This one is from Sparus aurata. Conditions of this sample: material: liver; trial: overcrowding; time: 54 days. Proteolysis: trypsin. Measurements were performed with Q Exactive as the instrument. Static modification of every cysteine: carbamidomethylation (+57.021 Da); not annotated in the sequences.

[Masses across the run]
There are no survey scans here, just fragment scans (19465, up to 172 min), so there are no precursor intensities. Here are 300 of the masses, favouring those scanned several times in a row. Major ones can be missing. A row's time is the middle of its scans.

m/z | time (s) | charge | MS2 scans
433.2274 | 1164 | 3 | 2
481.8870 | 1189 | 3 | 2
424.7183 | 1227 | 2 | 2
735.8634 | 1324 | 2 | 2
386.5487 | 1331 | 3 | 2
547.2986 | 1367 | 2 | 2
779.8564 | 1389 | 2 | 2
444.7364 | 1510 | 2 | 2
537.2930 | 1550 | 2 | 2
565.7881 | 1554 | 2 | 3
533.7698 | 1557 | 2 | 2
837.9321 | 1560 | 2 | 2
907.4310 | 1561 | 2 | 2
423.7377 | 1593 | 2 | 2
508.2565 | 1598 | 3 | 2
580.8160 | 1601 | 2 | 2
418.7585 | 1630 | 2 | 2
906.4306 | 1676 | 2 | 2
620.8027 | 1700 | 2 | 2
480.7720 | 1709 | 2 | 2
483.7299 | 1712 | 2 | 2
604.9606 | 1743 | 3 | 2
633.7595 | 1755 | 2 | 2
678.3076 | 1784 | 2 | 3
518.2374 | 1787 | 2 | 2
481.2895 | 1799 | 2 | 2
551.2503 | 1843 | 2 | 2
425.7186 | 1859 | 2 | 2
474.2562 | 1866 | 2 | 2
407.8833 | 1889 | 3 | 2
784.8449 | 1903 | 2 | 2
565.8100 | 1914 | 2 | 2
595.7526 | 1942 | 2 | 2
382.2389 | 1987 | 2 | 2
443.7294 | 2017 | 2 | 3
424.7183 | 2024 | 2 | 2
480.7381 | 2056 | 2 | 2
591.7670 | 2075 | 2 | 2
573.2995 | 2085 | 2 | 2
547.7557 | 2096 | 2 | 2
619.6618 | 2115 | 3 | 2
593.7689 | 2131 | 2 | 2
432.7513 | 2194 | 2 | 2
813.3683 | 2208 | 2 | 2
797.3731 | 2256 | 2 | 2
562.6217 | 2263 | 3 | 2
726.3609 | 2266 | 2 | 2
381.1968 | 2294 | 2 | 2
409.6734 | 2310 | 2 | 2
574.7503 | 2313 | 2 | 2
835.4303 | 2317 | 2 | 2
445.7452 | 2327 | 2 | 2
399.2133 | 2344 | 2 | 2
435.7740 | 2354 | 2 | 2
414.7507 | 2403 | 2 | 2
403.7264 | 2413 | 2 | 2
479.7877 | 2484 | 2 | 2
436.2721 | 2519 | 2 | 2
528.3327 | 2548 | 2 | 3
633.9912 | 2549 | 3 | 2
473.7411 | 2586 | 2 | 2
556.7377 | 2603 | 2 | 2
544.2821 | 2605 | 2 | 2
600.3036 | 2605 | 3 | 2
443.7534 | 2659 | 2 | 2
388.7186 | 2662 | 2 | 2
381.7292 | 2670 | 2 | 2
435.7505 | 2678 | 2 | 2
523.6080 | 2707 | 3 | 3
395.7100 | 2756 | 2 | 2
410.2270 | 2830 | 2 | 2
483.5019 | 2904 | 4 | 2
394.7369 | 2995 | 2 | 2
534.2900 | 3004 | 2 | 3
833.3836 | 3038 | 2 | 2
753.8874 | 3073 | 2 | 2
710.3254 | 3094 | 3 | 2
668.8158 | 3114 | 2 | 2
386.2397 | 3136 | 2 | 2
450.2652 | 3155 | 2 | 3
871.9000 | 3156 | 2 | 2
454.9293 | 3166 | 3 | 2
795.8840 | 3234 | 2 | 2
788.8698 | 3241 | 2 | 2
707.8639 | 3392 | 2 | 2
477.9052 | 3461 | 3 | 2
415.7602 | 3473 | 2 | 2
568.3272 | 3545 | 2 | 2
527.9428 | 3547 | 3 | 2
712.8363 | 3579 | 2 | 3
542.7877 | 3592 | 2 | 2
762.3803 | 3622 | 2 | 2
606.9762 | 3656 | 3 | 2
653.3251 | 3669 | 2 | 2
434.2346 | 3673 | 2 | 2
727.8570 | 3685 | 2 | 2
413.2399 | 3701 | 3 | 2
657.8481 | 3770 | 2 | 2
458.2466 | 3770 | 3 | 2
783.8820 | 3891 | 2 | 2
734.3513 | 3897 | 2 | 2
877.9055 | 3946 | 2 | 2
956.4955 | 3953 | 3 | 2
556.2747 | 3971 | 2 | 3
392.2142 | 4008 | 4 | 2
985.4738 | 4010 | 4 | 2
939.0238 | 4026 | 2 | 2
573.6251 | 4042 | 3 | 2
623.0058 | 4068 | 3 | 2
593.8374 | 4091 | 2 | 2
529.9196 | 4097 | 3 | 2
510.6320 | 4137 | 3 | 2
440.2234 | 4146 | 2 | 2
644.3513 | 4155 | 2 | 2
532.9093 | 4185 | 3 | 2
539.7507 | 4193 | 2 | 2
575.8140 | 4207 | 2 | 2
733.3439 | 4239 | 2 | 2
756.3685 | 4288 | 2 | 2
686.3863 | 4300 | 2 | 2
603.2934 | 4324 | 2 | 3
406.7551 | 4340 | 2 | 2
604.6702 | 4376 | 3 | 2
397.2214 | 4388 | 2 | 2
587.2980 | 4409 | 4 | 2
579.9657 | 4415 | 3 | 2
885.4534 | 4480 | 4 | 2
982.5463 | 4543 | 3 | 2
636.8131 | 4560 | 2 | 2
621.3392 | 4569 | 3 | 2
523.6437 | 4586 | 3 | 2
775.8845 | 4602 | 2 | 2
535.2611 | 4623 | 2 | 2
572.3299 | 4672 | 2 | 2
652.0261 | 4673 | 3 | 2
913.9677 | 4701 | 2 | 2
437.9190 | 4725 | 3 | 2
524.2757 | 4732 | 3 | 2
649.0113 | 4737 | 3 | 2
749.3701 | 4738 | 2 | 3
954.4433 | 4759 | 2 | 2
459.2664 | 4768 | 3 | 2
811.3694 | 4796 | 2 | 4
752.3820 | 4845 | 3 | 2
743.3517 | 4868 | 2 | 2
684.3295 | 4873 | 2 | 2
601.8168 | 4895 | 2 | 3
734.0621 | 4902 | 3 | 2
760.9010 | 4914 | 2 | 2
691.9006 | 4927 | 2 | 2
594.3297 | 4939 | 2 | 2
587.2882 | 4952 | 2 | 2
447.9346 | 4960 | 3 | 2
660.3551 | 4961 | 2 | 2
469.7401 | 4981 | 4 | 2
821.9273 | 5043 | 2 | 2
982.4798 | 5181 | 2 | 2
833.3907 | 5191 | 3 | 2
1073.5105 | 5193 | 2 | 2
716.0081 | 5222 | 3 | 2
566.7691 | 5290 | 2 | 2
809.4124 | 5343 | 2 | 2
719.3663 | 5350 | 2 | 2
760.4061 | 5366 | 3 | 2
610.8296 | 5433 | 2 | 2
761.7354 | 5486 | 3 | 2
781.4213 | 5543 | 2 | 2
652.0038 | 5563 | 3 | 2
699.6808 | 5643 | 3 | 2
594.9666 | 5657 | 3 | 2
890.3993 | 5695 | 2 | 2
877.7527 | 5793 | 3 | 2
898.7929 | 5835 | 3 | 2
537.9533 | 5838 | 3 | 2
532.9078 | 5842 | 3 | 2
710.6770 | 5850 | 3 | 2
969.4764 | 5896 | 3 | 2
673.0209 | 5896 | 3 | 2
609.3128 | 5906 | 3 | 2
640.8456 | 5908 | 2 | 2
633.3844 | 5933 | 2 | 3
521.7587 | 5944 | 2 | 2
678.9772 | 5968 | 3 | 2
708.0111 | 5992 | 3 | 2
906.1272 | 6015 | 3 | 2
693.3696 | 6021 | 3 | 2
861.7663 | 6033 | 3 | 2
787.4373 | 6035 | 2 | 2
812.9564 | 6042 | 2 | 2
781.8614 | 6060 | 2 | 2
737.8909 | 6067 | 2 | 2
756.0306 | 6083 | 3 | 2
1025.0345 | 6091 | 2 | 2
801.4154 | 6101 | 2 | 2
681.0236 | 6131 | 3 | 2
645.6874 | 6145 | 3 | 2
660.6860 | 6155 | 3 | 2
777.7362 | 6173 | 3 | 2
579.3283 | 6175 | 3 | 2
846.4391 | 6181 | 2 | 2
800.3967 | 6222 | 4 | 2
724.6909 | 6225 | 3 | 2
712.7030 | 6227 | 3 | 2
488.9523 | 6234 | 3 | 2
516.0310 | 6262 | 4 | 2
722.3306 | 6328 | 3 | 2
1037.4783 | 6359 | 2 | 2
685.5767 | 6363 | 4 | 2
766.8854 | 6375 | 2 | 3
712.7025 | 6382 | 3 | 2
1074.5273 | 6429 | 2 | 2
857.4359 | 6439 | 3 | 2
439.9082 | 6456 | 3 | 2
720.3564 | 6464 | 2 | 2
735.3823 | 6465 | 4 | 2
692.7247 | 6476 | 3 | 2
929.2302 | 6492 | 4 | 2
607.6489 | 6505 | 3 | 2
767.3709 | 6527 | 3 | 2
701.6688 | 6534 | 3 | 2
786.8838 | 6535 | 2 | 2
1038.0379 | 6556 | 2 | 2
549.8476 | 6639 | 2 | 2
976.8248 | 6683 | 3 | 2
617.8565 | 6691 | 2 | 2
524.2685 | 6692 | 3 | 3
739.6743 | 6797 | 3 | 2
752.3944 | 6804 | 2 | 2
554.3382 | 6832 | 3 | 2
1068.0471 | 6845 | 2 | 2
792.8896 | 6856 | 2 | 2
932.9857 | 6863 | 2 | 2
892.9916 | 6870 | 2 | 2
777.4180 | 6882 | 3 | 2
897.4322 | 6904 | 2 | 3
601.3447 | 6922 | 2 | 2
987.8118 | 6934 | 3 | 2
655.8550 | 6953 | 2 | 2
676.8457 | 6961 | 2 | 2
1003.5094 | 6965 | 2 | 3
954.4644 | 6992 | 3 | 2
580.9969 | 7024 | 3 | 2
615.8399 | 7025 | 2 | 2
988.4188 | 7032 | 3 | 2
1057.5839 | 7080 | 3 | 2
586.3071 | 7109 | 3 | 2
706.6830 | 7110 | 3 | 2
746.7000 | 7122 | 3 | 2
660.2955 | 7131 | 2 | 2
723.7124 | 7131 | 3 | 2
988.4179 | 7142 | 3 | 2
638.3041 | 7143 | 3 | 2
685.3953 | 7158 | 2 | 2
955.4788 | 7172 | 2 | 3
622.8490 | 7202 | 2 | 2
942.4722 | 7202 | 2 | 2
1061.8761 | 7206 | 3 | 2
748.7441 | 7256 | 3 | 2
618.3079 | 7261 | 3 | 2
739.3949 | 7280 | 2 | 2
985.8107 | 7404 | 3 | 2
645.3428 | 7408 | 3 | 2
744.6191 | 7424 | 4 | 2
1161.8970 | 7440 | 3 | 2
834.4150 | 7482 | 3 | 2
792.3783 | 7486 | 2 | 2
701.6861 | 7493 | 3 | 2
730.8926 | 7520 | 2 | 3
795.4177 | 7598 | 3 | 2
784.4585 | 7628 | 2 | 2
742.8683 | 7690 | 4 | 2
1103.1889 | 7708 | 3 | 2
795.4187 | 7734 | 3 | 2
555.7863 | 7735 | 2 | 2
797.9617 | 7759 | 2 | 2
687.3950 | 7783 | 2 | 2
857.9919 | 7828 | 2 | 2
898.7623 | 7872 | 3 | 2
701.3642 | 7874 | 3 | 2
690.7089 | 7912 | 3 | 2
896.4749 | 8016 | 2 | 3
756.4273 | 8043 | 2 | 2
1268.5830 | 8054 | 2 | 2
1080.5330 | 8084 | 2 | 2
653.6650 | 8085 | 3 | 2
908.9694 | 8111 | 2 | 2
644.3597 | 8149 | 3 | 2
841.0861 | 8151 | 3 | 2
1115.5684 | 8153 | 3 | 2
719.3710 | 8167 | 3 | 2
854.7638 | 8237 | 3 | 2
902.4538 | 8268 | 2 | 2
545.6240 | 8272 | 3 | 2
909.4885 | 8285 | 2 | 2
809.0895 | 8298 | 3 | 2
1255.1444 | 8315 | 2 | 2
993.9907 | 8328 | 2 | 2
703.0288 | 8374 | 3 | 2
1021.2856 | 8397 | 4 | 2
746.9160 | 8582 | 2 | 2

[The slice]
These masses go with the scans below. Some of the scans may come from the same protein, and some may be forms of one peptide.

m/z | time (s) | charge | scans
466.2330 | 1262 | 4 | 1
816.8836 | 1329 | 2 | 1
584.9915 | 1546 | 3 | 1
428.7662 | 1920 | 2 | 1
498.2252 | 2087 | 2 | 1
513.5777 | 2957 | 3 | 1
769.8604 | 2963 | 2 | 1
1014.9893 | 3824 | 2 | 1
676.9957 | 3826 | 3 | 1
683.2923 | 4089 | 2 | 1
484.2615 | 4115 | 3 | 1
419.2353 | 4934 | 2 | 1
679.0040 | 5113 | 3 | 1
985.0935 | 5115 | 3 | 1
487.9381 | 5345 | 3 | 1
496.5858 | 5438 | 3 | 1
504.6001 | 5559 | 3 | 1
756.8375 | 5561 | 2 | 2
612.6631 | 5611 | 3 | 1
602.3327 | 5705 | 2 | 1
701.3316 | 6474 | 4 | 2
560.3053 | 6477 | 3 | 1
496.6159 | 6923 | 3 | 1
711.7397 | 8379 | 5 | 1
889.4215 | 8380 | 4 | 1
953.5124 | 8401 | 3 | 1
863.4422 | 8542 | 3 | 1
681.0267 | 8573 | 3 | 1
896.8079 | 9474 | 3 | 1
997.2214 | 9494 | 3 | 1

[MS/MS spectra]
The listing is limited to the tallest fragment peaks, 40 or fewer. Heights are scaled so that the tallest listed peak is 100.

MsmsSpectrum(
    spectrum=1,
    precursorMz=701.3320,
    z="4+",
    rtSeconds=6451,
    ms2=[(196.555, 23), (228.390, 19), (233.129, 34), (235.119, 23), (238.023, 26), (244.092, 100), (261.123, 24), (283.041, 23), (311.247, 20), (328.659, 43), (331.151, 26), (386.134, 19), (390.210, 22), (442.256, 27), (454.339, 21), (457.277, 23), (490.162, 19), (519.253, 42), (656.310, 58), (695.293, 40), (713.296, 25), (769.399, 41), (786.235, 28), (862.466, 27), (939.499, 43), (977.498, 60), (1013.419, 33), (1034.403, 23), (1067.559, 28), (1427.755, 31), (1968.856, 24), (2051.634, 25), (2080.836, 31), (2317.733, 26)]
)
Best candidate: DQVSFEDRHMMPYVQAVIHESQR (fairly high, 90%)
From: Cytochrome P450, family 2, subfamily X, polypeptide 9 (LOC115586055, A0A671VJ39)
Annotated peaks:
m/z 244.092: b2
m/z 328.659: y5^2
m/z 390.210: y3
m/z 519.253: y4
m/z 656.310: y5
m/z 769.399: y6
m/z 939.499: y8
m/z 1067.559: y9

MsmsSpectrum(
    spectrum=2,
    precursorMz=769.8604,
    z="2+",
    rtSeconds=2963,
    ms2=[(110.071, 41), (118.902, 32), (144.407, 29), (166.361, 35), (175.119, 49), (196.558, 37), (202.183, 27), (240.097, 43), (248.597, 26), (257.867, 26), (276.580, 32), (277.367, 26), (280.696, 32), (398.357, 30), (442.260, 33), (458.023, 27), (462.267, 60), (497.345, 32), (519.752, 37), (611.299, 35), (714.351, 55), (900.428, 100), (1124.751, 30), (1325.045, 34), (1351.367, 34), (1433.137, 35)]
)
Best candidate: EQIMHWHDSLSR (fairly high, 90%)
From: Serpin peptidase inhibitor, clade A (alpha-1 antiproteinase, antitrypsin), member 1 (SERPINA4, A0A671VHN9)
Annotated peaks:
m/z 110.071: immonium H
m/z 175.119: y1
m/z 240.097: b2-18
m/z 462.267: y4
m/z 714.351: y6
m/z 900.428: y7

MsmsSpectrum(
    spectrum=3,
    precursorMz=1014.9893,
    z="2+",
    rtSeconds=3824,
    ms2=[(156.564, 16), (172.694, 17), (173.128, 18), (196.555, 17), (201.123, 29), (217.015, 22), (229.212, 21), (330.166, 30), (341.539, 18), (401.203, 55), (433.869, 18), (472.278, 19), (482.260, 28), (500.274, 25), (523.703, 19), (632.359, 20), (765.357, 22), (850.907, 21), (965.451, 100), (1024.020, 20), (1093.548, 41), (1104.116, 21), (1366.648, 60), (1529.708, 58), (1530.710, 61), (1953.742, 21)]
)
Best candidate: SLEAVYGSEKPTMTSAAMR (fairly high, 90%)
From: Aldo-keto reductase family 7, member A3 (aflatoxin aldehyde reductase) (AKR7L, A0A671VY32)
Annotated peaks:
m/z 173.128: a2
m/z 201.123: b2
m/z 330.166: b3
m/z 401.203: b4
m/z 472.278: a5
m/z 482.260: b5-18
m/z 500.274: b5
m/z 765.357: y14^2
m/z 965.451: y9
m/z 1093.548: y10
m/z 1366.648: y13
m/z 1529.708: y14
m/z 1530.710: y14 isotope

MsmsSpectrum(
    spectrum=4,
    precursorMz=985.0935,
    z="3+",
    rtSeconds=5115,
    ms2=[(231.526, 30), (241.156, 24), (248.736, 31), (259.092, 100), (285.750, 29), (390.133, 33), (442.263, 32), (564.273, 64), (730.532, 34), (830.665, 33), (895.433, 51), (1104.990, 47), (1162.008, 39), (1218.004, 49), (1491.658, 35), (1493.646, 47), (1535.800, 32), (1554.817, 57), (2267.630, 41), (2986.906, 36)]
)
Best candidate: EEMLQDGTGQEMLSDQEHMSISGSSAR (low, 60%)
From: Poly-U binding splicing factor b (PUF60, A0A671XYB3), if the peptide is right
Annotated peaks:
m/z 259.092: b2
m/z 390.133: b3
m/z 564.273: y6
m/z 895.433: y9
m/z 1162.008: y22^2
m/z 1491.658: y14

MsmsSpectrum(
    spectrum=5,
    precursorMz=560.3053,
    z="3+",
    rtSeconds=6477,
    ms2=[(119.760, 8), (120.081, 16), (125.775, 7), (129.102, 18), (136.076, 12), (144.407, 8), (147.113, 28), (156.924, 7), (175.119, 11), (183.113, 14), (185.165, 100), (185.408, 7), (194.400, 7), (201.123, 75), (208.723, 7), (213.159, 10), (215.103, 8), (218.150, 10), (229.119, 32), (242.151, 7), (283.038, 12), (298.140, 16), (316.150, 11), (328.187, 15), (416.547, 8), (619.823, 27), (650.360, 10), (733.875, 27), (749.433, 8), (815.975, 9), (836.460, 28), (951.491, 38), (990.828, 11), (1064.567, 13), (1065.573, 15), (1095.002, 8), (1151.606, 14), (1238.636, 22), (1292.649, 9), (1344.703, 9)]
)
Best candidate: LVDLSSLDSVREFAK (high, 99%)
From: Zgc:64106 (zgc:64106, A0A671U413)
Annotated peaks:
m/z 120.081: immonium F
m/z 129.102: y1-18
m/z 147.113: y1
m/z 183.113: y3^2
m/z 185.165: a2
m/z 201.123: y2-17
m/z 213.159: b2
m/z 215.103: internal VD
m/z 218.150: y2
m/z 229.119: internal DL
m/z 298.140: internal DLS-18
m/z 316.150: internal DLS
m/z 328.187: b3
m/z 619.823: y11^2
m/z 650.360: y5
m/z 733.875: y13^2
m/z 749.433: y6
m/z 836.460: y7
m/z 951.491: y8
m/z 1064.567: y9
m/z 1065.573: y9 isotope
m/z 1151.606: y10
m/z 1238.636: y11

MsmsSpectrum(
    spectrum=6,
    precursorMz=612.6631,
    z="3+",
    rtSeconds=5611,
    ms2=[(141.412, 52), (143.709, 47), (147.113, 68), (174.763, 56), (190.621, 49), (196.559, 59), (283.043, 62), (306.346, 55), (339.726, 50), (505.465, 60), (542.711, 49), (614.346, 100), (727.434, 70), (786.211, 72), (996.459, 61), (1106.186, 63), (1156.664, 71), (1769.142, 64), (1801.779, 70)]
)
Best candidate: LSEDVHESVLLLEAGPK (fairly high, 90%)
From: Choline dehydrogenase (CHDH, A0A671YNX8)
Annotated peaks:
m/z 147.113: y1
m/z 614.346: y6
m/z 727.434: y7
m/z 996.459: b9

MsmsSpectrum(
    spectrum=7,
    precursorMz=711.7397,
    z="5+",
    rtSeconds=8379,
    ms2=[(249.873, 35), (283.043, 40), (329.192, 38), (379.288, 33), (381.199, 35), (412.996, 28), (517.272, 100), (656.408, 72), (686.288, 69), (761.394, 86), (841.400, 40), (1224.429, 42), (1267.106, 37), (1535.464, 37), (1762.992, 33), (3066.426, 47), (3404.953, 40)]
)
Best candidate: SAHEFNPENFLDEKGEFVKPEAFMPFSTGPR (low, 60%)
From: Cytochrome P450, family 2, subfamily X, polypeptide 9 (LOC115586055, A0A671VJ39), if the peptide is right
Annotated peaks:
m/z 329.192: y3
m/z 381.199: y7^2
m/z 517.272: y5
m/z 686.288: b6
m/z 761.394: y7

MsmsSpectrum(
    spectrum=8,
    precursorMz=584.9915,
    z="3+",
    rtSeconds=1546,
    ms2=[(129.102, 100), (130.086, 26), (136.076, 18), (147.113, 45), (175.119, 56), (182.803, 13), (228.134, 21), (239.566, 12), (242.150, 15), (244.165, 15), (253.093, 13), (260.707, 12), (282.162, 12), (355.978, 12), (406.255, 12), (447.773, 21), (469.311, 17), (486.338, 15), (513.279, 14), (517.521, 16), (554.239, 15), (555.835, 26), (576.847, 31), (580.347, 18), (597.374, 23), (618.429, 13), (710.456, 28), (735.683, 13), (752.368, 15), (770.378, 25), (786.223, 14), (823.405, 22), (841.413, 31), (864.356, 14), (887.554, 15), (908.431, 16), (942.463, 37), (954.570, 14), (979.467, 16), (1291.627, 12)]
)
Best candidate: KLQVQLTTAEQQHTK (high, 99%)
From: Early endosome antigen 1 (EEA1, A0A671X967)
Annotated peaks:
m/z 129.102: y1-18
m/z 130.086: y1-17
m/z 147.113: y1
m/z 406.255: b7^2
m/z 447.773: b8-18^2
m/z 469.311: b4
m/z 513.279: y4
m/z 580.347: b5-17
m/z 597.374: b5
m/z 710.456: b6
m/z 752.368: y6-18
m/z 770.378: y6
m/z 823.405: y7-18
m/z 841.413: y7
m/z 942.463: y8

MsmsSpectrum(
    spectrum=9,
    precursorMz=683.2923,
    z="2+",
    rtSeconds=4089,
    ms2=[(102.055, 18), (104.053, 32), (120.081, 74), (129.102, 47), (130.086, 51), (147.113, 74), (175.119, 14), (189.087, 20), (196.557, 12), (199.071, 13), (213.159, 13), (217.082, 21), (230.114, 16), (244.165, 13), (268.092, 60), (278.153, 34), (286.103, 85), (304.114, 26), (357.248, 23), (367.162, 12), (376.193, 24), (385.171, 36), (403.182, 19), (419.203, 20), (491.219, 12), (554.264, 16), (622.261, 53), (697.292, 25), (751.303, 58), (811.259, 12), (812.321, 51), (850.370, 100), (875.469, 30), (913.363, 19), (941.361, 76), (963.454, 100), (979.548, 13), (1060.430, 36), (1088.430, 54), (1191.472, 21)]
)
Best candidate: RFDYDDEFMK (high, 99%)
From: Cytochrome P450, family 2, subfamily X, polypeptide 9 (LOC115586055, A0A671VJ39)
Annotated peaks:
m/z 102.055: immonium E
m/z 104.053: immonium M
m/z 120.081: immonium F
m/z 129.102: y1-18
m/z 130.086: y1-17
m/z 147.113: y1
m/z 278.153: y2
m/z 419.203: b3
m/z 554.264: y4
m/z 697.292: b5
m/z 812.321: b6
m/z 913.363: a7
m/z 941.361: b7
m/z 1060.430: a8
m/z 1088.430: b8
m/z 1191.472: y9-18

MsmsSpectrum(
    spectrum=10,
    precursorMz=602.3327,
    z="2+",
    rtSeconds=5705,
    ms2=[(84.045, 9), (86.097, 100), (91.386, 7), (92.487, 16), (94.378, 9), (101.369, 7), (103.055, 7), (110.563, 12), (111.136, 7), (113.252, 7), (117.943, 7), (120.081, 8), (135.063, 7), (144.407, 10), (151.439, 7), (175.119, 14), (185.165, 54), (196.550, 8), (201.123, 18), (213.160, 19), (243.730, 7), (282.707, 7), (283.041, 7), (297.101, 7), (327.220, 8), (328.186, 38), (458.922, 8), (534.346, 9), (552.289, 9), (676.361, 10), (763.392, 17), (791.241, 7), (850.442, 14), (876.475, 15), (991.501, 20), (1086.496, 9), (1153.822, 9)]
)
Relative to scan 5, this peptide measures about 475.24 Da lighter. The peaks in common include that scan's b2 and b3. Shifted by that mass: that scan's y5 to 175.119 (y1 here), y10 to 676.361 (y6 here), y11 to 763.392 (y7 here).
Best candidate: LVDLSSLDSVR (high, 99%)
From: Zgc:64106 (zgc:64106, A0A671U413)
Annotated peaks:
m/z 86.097: immonium L/I
m/z 175.119: y1
m/z 185.165: a2
m/z 201.123: internal LS
m/z 213.160: b2
m/z 328.186: b3
m/z 676.361: y6
m/z 763.392: y7
m/z 876.475: y8
m/z 991.501: y9

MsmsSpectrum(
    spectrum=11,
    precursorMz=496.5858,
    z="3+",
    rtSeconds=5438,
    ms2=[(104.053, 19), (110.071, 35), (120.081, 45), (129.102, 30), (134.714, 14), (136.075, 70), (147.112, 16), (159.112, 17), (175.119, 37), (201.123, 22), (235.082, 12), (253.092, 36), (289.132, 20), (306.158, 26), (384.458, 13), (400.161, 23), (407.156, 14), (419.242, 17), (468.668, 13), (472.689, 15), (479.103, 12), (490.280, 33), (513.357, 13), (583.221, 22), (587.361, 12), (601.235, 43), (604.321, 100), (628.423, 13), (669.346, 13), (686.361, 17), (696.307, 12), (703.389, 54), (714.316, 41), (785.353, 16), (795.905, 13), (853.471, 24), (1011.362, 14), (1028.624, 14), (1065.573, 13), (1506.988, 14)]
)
Best candidate: DHFSNLAVNAIMR (high, 99%)
From: T-complex protein 1 subunit beta (CCT2, A0A671W8P1)
Annotated peaks:
m/z 104.053: immonium M
m/z 110.071: immonium H
m/z 120.081: immonium F
m/z 175.119: y1
m/z 235.082: b2-18
m/z 253.092: b2
m/z 289.132: y2-17
m/z 306.158: y2
m/z 400.161: b3
m/z 419.242: y3
m/z 490.280: y4
m/z 583.221: b5-18
m/z 601.235: b5
m/z 604.321: y5
m/z 686.361: y6-17
m/z 696.307: b6-18
m/z 703.389: y6
m/z 714.316: b6
m/z 785.353: b7

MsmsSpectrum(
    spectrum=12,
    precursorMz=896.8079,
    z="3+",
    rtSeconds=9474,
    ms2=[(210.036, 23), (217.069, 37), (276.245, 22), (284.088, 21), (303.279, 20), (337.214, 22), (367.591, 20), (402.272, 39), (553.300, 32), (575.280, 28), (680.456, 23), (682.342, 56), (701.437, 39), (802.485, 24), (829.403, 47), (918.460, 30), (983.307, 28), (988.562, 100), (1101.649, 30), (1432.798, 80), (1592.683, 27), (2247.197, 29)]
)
Best candidate: EGDPVALFLANEPSFIWTWLALAK (fairly high, 90%)
From: long-chain-fatty-acid--CoA ligase (zgc:101540, A0A671VW23)
Annotated peaks:
m/z 284.088: b3-18
m/z 402.272: y4
m/z 682.342: b7
m/z 701.437: y6
m/z 802.485: y7
m/z 829.403: b8
m/z 988.562: y8
m/z 1101.649: y9
m/z 1432.798: y12

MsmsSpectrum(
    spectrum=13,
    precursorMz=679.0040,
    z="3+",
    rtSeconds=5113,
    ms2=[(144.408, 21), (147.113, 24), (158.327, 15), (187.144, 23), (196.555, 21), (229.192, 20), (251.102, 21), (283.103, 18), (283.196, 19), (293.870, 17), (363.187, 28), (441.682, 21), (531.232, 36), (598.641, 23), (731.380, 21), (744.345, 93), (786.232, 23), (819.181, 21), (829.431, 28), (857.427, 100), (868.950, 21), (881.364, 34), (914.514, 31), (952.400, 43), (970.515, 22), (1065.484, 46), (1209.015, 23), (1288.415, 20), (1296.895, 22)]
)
Best candidate: RMENVNILIANTGMDTDK (fairly high, 90%)
From: T-complex protein 1 subunit beta (CCT2, A0A671W8P1)
Annotated peaks:
m/z 147.113: y1
m/z 363.187: y3
m/z 531.232: b4
m/z 744.345: b6
m/z 829.431: a7
m/z 857.427: b7
m/z 881.364: y8
m/z 952.400: y9
m/z 970.515: b8
m/z 1065.484: y10

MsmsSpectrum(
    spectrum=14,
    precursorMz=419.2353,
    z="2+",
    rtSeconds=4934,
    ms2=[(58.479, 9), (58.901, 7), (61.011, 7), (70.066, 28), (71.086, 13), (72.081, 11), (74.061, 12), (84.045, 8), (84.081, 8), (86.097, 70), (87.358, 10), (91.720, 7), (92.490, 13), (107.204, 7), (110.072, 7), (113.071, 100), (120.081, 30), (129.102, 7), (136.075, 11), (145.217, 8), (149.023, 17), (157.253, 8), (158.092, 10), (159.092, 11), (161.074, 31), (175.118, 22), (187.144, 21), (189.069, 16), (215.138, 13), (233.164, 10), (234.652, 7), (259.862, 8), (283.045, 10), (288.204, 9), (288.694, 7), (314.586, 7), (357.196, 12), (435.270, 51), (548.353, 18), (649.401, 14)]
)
Best candidate: GMTIFLR (high, 99%)
From: long-chain-fatty-acid--CoA ligase (zgc:101540, A0A671VW23)
Annotated peaks:
m/z 74.061: immonium T
m/z 86.097: immonium L/I
m/z 120.081: immonium F
m/z 158.092: y1-17
m/z 161.074: a2
m/z 175.118: y1
m/z 187.144: internal TI-28
m/z 189.069: b2
m/z 215.138: internal TI
m/z 288.204: y2
m/z 435.270: y3
m/z 548.353: y4
m/z 649.401: y5

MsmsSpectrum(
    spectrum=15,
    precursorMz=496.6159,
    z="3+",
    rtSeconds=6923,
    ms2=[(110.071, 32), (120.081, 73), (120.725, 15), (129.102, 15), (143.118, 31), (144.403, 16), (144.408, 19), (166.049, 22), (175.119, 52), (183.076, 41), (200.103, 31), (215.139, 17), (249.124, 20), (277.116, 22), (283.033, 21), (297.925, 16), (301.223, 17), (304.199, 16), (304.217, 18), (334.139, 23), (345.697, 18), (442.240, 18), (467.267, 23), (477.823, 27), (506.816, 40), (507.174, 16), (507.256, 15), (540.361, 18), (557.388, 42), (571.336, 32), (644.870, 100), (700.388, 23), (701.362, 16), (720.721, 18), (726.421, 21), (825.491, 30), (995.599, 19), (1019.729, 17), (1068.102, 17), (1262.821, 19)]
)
Best candidate: AQFEGIVADLIRR (fairly high, 90%)
From: Stress-70 protein, mitochondrial (HSPA9, A0A671VRA1)
Annotated peaks:
m/z 120.081: immonium F
m/z 175.119: y1
m/z 183.076: b2-17
m/z 200.103: b2
m/z 249.124: internal FE-28
m/z 277.116: internal FE
m/z 334.139: internal FEG
m/z 506.816: y9^2
m/z 540.361: y4-17
m/z 557.388: y4
m/z 571.336: y10^2
m/z 644.870: y11^2
m/z 700.388: y12-17^2
m/z 726.421: y6-17
m/z 825.491: y7-17
m/z 995.599: y9-17

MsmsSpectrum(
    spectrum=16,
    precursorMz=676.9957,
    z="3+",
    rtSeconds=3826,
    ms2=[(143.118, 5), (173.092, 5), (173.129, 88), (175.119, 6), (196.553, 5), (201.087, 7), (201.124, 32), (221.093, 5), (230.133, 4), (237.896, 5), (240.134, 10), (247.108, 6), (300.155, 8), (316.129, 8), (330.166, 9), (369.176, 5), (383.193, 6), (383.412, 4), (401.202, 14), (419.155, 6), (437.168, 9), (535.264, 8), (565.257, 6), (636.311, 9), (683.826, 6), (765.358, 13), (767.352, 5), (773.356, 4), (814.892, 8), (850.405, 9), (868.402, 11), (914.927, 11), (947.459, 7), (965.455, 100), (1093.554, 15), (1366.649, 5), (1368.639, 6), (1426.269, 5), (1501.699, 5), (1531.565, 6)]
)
Same neutral mass as scan 3, at another charge and at about the same time. The peaks in common include that scan's b2, b3, b4, y9, y10, y13 and y14^2.
Best candidate: SLEAVYGSEKPTMTSAAMR (high, 99%)
From: Aldo-keto reductase family 7, member A3 (aflatoxin aldehyde reductase) (AKR7L, A0A671VY32)
Annotated peaks:
m/z 173.092: internal EA-28
m/z 173.129: a2
m/z 175.119: y1
m/z 201.087: internal EA
m/z 201.124: b2
m/z 221.093: internal YG
m/z 300.155: internal EAV
m/z 330.166: b3
m/z 383.193: b4-18
m/z 401.202: b4
m/z 437.168: internal YGSE
m/z 535.264: y5
m/z 636.311: y6
m/z 683.826: y13^2
m/z 765.358: y14^2
m/z 767.352: y7
m/z 814.892: y15^2
m/z 850.405: y16^2
m/z 868.402: y8
m/z 914.927: y17^2
m/z 965.455: y9
m/z 1093.554: y10
m/z 1366.649: y13

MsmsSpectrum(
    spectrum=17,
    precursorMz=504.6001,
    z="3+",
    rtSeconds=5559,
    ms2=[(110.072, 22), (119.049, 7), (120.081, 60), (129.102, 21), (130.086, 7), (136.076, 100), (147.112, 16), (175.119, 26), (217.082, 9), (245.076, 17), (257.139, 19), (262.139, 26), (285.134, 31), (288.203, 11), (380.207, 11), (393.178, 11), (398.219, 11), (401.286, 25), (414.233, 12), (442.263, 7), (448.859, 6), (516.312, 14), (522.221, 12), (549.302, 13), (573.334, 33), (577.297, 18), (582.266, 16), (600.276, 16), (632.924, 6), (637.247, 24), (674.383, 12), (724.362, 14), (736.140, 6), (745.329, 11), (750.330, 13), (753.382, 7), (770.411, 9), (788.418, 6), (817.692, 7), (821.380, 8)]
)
Best candidate: KGDLYFNTGDLLR (high, 99%)
From: long-chain-fatty-acid--CoA ligase (zgc:101540, A0A671VW23)
Annotated peaks:
m/z 120.081: immonium F
m/z 136.076: immonium Y
m/z 175.119: y1
m/z 288.203: y2
m/z 401.286: y3
m/z 414.233: b4
m/z 516.312: y4
m/z 549.302: a5
m/z 573.334: y5
m/z 577.297: b5
m/z 674.383: y6
m/z 724.362: b6
m/z 770.411: y7-18
m/z 788.418: y7
m/z 821.380: b7-17
Another precursor seems to contribute: HFIDSYLDEMDK, charge 3, m/z 504.89; its peaks: y1 147.112, y2 262.139, b2 285.134, y3 393.178, b3 398.219, y4 522.221, b5 600.276, y5 637.247, y6 750.330

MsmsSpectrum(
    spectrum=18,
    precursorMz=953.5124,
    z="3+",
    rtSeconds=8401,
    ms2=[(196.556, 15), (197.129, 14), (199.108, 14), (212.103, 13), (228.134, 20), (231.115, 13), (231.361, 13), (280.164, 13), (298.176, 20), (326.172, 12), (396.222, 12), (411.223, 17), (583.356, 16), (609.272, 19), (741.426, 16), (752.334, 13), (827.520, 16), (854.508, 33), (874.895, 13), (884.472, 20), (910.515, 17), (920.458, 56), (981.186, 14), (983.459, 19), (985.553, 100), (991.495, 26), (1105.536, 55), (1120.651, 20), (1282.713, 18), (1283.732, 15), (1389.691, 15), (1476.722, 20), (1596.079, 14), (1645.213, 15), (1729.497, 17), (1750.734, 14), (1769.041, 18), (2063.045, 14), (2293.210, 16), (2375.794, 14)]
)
Best candidate: LRVVDASIMPSIVSGNLNAPTIMMAEK isolated at M+1 (fairly high, 90%)
From: Choline dehydrogenase (CHDH, A0A671YNX8)
Annotated peaks:
m/z 199.108: internal PT
m/z 228.134: internal NL
m/z 280.164: internal PSI-18
m/z 298.176: internal PSI
m/z 396.222: internal LNAP
m/z 583.356: b5
m/z 609.272: y5
m/z 741.426: b7
m/z 854.508: b8
m/z 920.458: y8
m/z 985.553: b9
m/z 991.495: y9
m/z 1105.536: y10
m/z 1282.713: b12
m/z 1389.691: y13
m/z 1476.722: y14

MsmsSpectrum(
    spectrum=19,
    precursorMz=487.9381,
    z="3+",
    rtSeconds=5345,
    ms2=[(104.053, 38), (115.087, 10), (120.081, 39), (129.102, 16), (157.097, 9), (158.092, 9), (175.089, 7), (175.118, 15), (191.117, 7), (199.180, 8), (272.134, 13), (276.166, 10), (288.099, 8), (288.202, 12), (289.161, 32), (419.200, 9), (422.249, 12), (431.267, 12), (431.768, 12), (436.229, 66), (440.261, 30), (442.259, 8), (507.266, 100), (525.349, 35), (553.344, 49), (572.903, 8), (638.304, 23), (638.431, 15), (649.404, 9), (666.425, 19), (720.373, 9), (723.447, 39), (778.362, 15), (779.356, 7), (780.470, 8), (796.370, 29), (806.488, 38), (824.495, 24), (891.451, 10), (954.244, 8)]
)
Best candidate: RPVSILGTMAFGGR (high, 99%)
From: Aldo-keto reductase family 7, member A3 (aflatoxin aldehyde reductase) (AKR7L, A0A671VY32)
Annotated peaks:
m/z 104.053: immonium M
m/z 120.081: immonium F
m/z 158.092: y1-17
m/z 175.118: y1
m/z 272.134: y3-17
m/z 289.161: y3
m/z 419.200: y4-17
m/z 422.249: b4-18
m/z 436.229: y4
m/z 440.261: b4
m/z 507.266: y5
m/z 525.349: a5
m/z 553.344: b5
m/z 638.304: y6
m/z 638.431: a6
m/z 649.404: b6-17
m/z 666.425: b6
m/z 723.447: b7
m/z 778.362: y8-18
m/z 779.356: y8-17
m/z 796.370: y8
m/z 806.488: b8-18
m/z 824.495: b8
m/z 891.451: y9-18

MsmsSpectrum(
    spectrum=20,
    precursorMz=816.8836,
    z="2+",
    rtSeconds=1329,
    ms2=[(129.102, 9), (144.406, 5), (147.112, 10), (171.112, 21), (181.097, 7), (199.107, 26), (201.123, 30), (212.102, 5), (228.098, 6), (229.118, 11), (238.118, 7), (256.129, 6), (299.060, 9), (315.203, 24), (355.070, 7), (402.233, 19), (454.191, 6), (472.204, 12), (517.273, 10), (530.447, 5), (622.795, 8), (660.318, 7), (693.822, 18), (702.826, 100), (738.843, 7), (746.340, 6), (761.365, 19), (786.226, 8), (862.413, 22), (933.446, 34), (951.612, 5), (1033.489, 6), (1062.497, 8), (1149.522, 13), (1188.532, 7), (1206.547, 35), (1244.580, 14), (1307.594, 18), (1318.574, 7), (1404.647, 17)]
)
Best candidate: VEPTGSEATTEESPAK (high, 99%)
From: RNA helicase (IFIH1, A0A671Y2L6)
Annotated peaks:
m/z 129.102: y1-18
m/z 147.112: y1
m/z 171.112: internal PT-28
m/z 181.097: internal PT-18
m/z 199.107: internal PT
m/z 201.123: a2
m/z 229.118: b2
m/z 238.118: internal PTG-18
m/z 256.129: internal PTG
m/z 315.203: y3
m/z 402.233: y4
m/z 472.204: internal PTGSE
m/z 660.318: y6
m/z 693.822: y14-18^2
m/z 702.826: y14^2
m/z 761.365: y7
m/z 862.413: y8
m/z 933.446: y9
m/z 1062.497: y10
m/z 1149.522: y11
m/z 1188.532: y12-18
m/z 1206.547: y12
m/z 1307.594: y13
m/z 1404.647: y14

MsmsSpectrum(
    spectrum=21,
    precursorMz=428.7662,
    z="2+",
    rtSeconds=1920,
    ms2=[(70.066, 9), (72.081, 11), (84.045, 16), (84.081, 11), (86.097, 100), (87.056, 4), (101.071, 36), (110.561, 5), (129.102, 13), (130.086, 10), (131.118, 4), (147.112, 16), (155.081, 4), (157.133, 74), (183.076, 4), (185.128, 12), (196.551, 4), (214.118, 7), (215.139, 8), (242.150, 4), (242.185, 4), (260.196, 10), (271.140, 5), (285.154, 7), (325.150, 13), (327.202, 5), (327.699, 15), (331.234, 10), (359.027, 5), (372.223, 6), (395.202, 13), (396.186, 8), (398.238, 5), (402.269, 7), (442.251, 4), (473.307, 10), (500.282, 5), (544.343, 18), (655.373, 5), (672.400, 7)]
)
Best candidate: ALQAAAALK (high, 99%)
From: long-chain-fatty-acid--CoA ligase (zgc:101540, A0A671VW23)
Annotated peaks:
m/z 84.045: immonium Q-17
m/z 84.081: immonium K-17
m/z 86.097: immonium L/I
m/z 101.071: immonium Q
m/z 129.102: y1-18
m/z 130.086: y1-17
m/z 147.112: y1
m/z 157.133: a2
m/z 185.128: b2
m/z 214.118: internal AAA
m/z 242.150: internal LQ
m/z 242.185: y2-18
m/z 260.196: y2
m/z 271.140: internal QAA
m/z 285.154: internal AAAA
m/z 327.202: internal AAAL
m/z 331.234: y3
m/z 402.269: y4
m/z 473.307: y5
m/z 544.343: y6
m/z 655.373: y7-17
m/z 672.400: y7

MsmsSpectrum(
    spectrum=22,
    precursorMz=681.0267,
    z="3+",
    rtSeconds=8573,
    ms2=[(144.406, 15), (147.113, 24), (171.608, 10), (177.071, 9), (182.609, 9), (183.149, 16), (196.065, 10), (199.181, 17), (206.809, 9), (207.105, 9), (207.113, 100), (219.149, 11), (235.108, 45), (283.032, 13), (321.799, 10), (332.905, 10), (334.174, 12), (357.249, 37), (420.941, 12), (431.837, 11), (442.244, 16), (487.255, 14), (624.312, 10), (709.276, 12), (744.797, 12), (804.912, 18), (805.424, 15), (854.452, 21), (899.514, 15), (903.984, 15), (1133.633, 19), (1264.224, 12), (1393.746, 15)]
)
Best candidate: SFVVFEVLREDEFSPLK (fairly high, 90%)
From: UDP-N-acetylglucosamine pyrophosphorylase 1, like 1 (UAP1L1, A0A671YFM0)
Annotated peaks:
m/z 147.113: y1
m/z 207.113: a2
m/z 235.108: b2
m/z 334.174: b3
m/z 357.249: y3
m/z 804.912: y13^2
m/z 854.452: y14^2
m/z 903.984: y15^2

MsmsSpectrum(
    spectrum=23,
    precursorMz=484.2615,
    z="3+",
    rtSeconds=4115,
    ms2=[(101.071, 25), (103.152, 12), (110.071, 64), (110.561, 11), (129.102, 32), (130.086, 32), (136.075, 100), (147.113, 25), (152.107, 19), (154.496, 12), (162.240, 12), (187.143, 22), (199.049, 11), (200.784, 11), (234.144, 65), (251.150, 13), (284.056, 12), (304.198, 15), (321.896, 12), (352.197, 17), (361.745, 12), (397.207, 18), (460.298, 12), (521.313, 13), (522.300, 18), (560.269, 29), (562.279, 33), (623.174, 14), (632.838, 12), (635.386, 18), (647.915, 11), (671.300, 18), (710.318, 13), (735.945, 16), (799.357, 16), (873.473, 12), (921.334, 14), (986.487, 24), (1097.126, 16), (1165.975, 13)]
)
Best candidate: LTLHGLQQYYSK (high, 99%)
From: RNA helicase (DDX39A, A0A671YEA2)
Annotated peaks:
m/z 101.071: immonium Q
m/z 110.071: immonium H
m/z 129.102: y1-18
m/z 130.086: y1-17
m/z 136.075: immonium Y
m/z 147.113: y1
m/z 187.143: a2
m/z 234.144: y2
m/z 251.150: internal LH
m/z 352.197: internal TLH
m/z 397.207: y3
m/z 522.300: b5
m/z 560.269: y4
m/z 562.279: y9^2
m/z 635.386: b6
m/z 671.300: y5-17
m/z 799.357: y6-17
m/z 986.487: y8

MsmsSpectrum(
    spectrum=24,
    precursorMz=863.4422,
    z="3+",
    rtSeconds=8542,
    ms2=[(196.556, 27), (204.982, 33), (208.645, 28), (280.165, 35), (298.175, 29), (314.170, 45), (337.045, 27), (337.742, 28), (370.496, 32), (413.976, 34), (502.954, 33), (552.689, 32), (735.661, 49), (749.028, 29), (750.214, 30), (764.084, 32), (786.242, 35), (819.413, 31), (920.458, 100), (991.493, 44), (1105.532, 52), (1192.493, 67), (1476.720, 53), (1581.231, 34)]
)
Best candidate: VVDASIMPSIVSGNLNAPTIMMAEK (low, 60%)
From: Choline dehydrogenase (CHDH, A0A671YNX8), if the peptide is right
Annotated peaks:
m/z 280.165: internal PSI-18
m/z 298.175: internal PSI
m/z 314.170: b3
m/z 920.458: y8
m/z 991.493: y9
m/z 1105.532: y10
m/z 1476.720: y14

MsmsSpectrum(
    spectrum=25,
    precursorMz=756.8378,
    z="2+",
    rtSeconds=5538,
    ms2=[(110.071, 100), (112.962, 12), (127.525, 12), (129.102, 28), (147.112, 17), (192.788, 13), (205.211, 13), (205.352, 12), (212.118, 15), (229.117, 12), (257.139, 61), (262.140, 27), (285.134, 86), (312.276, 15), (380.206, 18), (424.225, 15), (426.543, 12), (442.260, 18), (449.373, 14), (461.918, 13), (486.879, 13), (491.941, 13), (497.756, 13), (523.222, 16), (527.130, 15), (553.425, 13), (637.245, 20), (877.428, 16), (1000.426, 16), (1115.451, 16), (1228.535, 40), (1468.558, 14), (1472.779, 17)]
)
Best candidate: HFIDSYLDEMDK (high, 99%)
From: Cytochrome P450, family 2, subfamily X, polypeptide 9 (LOC115586055, A0A671VJ39)
Annotated peaks:
m/z 110.071: immonium H
m/z 129.102: y1-18
m/z 147.112: y1
m/z 229.117: internal ID
m/z 257.139: a2
m/z 262.140: y2
m/z 285.134: b2
m/z 380.206: b3-18
m/z 637.245: y5
m/z 1000.426: y8
m/z 1115.451: y9
m/z 1228.535: y10

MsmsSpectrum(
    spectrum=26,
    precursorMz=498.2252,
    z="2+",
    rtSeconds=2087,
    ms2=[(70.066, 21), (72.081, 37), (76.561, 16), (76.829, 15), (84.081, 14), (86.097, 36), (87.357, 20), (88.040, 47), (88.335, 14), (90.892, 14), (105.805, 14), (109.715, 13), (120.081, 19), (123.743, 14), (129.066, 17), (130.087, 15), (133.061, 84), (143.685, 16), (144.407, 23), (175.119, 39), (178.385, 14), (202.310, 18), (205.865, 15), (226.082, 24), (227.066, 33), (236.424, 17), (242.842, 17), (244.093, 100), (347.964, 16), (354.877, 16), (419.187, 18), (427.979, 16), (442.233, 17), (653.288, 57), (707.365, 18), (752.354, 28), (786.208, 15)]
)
Best candidate: DQVSFEDR (fairly high, 95%)
From: Cytochrome P450, family 2, subfamily X, polypeptide 9 (LOC115586055, A0A671VJ39)
Annotated peaks:
m/z 72.081: immonium V
m/z 88.040: a1
m/z 120.081: immonium F
m/z 175.119: y1
m/z 226.082: b2-18
m/z 227.066: b2-17
m/z 244.093: b2
m/z 419.187: y3
m/z 653.288: y5
m/z 752.354: y6

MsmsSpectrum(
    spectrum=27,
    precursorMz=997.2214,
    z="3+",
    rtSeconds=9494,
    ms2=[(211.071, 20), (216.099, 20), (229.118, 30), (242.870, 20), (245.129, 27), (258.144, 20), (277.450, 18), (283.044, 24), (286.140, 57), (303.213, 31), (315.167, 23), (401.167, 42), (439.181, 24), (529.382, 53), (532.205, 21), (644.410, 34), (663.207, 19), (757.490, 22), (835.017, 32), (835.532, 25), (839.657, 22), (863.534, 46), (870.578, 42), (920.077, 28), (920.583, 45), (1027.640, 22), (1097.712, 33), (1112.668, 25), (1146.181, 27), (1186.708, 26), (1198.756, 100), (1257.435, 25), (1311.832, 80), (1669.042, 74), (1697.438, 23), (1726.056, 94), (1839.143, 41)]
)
Best candidate: DGLDMSFATNVLGPFLLTNLLLDLIKR (high, 99%)
From: Zgc:64106 (zgc:64106, A0A671U413)
Annotated peaks:
m/z 216.099: internal TN
m/z 229.118: internal LD
m/z 245.129: internal PF
m/z 258.144: a3
m/z 286.140: b3
m/z 303.213: y2
m/z 315.167: internal TNV
m/z 401.167: b4
m/z 529.382: y4
m/z 532.205: b5
m/z 644.410: y5
m/z 757.490: y6
m/z 835.017: y14^2
m/z 863.534: y15^2
m/z 870.578: y7
m/z 920.077: y16^2
m/z 920.583: y16^2 isotope
m/z 1097.712: y9
m/z 1112.668: y20^2
m/z 1198.756: y10
m/z 1311.832: y11
m/z 1669.042: y14
m/z 1726.056: y15
m/z 1839.143: y16

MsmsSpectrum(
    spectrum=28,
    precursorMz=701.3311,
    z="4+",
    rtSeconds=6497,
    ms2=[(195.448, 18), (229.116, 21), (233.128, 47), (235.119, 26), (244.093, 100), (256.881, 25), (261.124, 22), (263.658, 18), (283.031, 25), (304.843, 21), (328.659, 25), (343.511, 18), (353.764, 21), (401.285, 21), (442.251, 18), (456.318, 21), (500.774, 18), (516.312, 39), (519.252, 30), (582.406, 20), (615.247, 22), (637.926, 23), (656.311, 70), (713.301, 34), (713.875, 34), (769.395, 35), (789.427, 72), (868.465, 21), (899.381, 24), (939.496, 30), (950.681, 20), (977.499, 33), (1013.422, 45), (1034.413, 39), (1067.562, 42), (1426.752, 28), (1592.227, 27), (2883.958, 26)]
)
The same precursor as scan 1. Shared peaks include scan 1's b2, y4, y5, y5^2, y6, y8 and y9.
Best candidate: DQVSFEDRHMMPYVQAVIHESQR (fairly high, 90%)
From: Cytochrome P450, family 2, subfamily X, polypeptide 9 (LOC115586055, A0A671VJ39)
Annotated peaks:
m/z 244.093: b2
m/z 328.659: y5^2
m/z 519.252: y4
m/z 656.311: y5
m/z 713.875: y12^2
m/z 769.395: y6
m/z 868.465: y7
m/z 939.496: y8
m/z 1067.562: y9
m/z 1426.752: y12

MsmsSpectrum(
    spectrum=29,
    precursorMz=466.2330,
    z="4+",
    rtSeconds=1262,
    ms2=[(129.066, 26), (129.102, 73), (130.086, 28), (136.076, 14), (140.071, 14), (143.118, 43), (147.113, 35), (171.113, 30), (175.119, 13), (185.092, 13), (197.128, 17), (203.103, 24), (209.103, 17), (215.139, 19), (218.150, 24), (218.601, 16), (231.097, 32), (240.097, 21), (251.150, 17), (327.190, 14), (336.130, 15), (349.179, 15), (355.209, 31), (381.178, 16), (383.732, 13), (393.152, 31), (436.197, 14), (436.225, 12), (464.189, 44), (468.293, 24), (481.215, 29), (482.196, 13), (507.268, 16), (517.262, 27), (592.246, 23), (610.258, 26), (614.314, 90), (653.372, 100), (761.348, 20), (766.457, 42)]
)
Best candidate: ESHGAQQQTEIGQLHAK (high, 99%)
From: Early endosome antigen 1 (EEA1, A0A671X967)
Annotated peaks:
m/z 129.066: internal GA
m/z 129.102: y1-18
m/z 130.086: y1-17
m/z 143.118: internal IG-28
m/z 147.113: y1
m/z 171.113: internal IG
m/z 203.103: internal TE-28
m/z 209.103: internal HA
m/z 218.150: y2
m/z 231.097: internal TE
m/z 251.150: internal LH
m/z 327.190: y6^2
m/z 336.130: b3-18
m/z 355.209: y3
m/z 383.732: y7^2
m/z 393.152: b4-18
m/z 464.189: b5-18
m/z 468.293: y4
m/z 482.196: b5
m/z 592.246: b6-18
m/z 610.258: b6
m/z 653.372: y6
m/z 766.457: y7

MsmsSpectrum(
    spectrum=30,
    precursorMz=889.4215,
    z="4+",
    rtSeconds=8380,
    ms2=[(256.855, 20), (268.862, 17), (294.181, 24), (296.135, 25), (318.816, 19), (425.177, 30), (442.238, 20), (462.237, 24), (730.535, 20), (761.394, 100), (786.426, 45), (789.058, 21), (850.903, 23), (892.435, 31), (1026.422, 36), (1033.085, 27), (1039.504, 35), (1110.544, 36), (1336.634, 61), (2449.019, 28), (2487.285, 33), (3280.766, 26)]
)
Best candidate: SAHEFNPENFLDEKGEFVKPEAFMPFSTGPR (fairly high, 90%)
From: Cytochrome P450, family 2, subfamily X, polypeptide 9 (LOC115586055, A0A671VJ39)
Annotated peaks:
m/z 296.135: b3
m/z 425.177: b4
m/z 462.237: internal KGEF
m/z 761.394: y7
m/z 892.435: y8
m/z 1026.422: b9
m/z 1039.504: y9
m/z 1110.544: y10
m/z 1336.634: y12

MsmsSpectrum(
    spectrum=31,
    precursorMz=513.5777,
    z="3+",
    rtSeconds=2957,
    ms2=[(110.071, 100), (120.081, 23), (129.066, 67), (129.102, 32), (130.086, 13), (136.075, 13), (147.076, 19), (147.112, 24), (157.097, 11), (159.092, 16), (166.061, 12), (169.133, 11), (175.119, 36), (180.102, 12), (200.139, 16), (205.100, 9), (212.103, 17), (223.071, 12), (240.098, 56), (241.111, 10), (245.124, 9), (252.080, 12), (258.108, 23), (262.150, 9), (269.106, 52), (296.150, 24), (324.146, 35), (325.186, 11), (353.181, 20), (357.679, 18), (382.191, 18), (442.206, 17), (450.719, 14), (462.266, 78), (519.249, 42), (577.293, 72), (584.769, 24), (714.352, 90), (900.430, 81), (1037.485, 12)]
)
The same neutral mass as scan 2, at another charge and at about the same time. Shared peaks include scan 2's y1, y4, y6 and y7.
Best candidate: EQIMHWHDSLSR (high, 99%)
From: Serpin peptidase inhibitor, clade A (alpha-1 antiproteinase, antitrypsin), member 1 (SERPINA4, A0A671VHN9)
Annotated peaks:
m/z 110.071: immonium H
m/z 159.092: immonium W
m/z 175.119: y1
m/z 240.098: b2-18
m/z 241.111: internal MH-28
m/z 245.124: y2-17
m/z 258.108: b2
m/z 262.150: y2
m/z 269.106: internal MH
m/z 296.150: internal HW-28
m/z 324.146: internal HW
m/z 353.181: b3-18
m/z 357.679: y6^2
m/z 382.191: internal IMH
m/z 442.206: y7-17^2
m/z 450.719: y7^2
m/z 462.266: y4
m/z 519.249: y8^2
m/z 577.293: y5
m/z 584.769: y9^2
m/z 714.352: y6
m/z 900.430: y7
m/z 1037.485: y8

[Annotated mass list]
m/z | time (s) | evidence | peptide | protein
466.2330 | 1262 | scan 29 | ESHGAQQQTEIGQLHAK | EEA1
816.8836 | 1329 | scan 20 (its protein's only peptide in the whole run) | VEPTGSEATTEESPAK | IFIH1 (rests on one peptide)
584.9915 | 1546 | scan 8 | KLQVQLTTAEQQHTK | EEA1
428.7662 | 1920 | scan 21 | ALQAAAALK | long-chain-fatty-acid--CoA ligase (A0A671VW23)
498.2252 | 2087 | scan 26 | DQVSFEDR | Cytochrome P450, family 2, subfamily X, polypeptide 9 (A0A671VJ39)
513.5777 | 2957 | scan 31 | EQIMHWHDSLSR | SERPINA4
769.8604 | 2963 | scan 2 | EQIMHWHDSLSR | SERPINA4
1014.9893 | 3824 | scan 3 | SLEAVYGSEKPTMTSAAMR | AKR7L
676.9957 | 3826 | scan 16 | SLEAVYGSEKPTMTSAAMR | AKR7L
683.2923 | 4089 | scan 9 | RFDYDDEFMK | Cytochrome P450, family 2, subfamily X, polypeptide 9 (A0A671VJ39)
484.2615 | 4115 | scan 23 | LTLHGLQQYYSK | DDX39A
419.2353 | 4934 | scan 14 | GMTIFLR | long-chain-fatty-acid--CoA ligase (A0A671VW23)
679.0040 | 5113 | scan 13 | RMENVNILIANTGMDTDK | CCT2
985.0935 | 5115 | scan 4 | EEMLQDGTGQEMLSDQEHMSISGSSAR (uncertain) | PUF60, if the peptide is right
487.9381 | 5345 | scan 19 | RPVSILGTMAFGGR | AKR7L
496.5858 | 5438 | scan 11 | DHFSNLAVNAIMR | CCT2
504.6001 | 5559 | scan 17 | KGDLYFNTGDLLR | long-chain-fatty-acid--CoA ligase (A0A671VW23)
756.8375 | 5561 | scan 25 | HFIDSYLDEMDK | Cytochrome P450, family 2, subfamily X, polypeptide 9 (A0A671VJ39)
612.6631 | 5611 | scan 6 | LSEDVHESVLLLEAGPK | CHDH
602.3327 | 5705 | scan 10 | LVDLSSLDSVR | Zgc:64106 (A0A671U413)
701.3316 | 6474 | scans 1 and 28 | DQVSFEDRHMMPYVQAVIHESQR | Cytochrome P450, family 2, subfamily X, polypeptide 9 (A0A671VJ39)
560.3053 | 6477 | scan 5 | LVDLSSLDSVREFAK | Zgc:64106 (A0A671U413)
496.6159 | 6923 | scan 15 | AQFEGIVADLIRR | HSPA9
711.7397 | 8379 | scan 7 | SAHEFNPENFLDEKGEFVKPEAFMPFSTGPR (uncertain) | Cytochrome P450, family 2, subfamily X, polypeptide 9 (A0A671VJ39), if the peptide is right
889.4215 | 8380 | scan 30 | SAHEFNPENFLDEKGEFVKPEAFMPFSTGPR | Cytochrome P450, family 2, subfamily X, polypeptide 9 (A0A671VJ39)
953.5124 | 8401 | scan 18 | LRVVDASIMPSIVSGNLNAPTIMMAEK isolated at M+1 | CHDH
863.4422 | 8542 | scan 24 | VVDASIMPSIVSGNLNAPTIMMAEK (uncertain) | CHDH, if the peptide is right
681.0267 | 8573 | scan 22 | SFVVFEVLREDEFSPLK | UAP1L1
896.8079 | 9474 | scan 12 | EGDPVALFLANEPSFIWTWLALAK | long-chain-fatty-acid--CoA ligase (A0A671VW23)
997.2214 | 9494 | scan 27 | DGLDMSFATNVLGPFLLTNLLLDLIKR | Zgc:64106 (A0A671U413)

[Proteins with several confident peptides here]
- Scans 1, 9, 25, 26, 28 and 30: 5 peptides of Cytochrome P450, family 2, subfamily X, polypeptide 9 (LOC115586055, A0A671VJ39). These scans cover residues 193-202, 268-279, 340-362 and 408-438 of its 494 residues. Scan 7 may belong here too.
- Scans 3, 16 and 19: 2 peptides of Aldo-keto reductase family 7, member A3 (aflatoxin aldehyde reductase) (AKR7L, A0A671VY32). These scans cover residues 41-54 and 278-296 of its 358 residues.
- Scans 5, 10 and 27: 3 peptides of Zgc:64106 (zgc:64106, A0A671U413). These scans cover residues 99-113 and 141-167 of its 321 residues.
- Scans 6 and 18: 2 peptides of Choline dehydrogenase (CHDH, A0A671YNX8). These scans cover residues 147-163 and 628-654 of its 682 residues. Scan 24 may belong here too.
- Scans 8 and 29: 2 peptides of Early endosome antigen 1 (EEA1, A0A671X967). These scans cover residues 395-411 and 917-931 of its 1400 residues.
- Scans 11 and 13: 2 peptides of T-complex protein 1 subunit beta (CCT2, A0A671W8P1). These scans cover residues 177-189 and 231-248 of its 535 residues.
- Scans 12, 14, 17 and 21: 4 peptides of long-chain-fatty-acid--CoA ligase (zgc:101540, A0A671VW23). These scans cover residues 93-125, 282-288 and 456-468 of its 620 residues.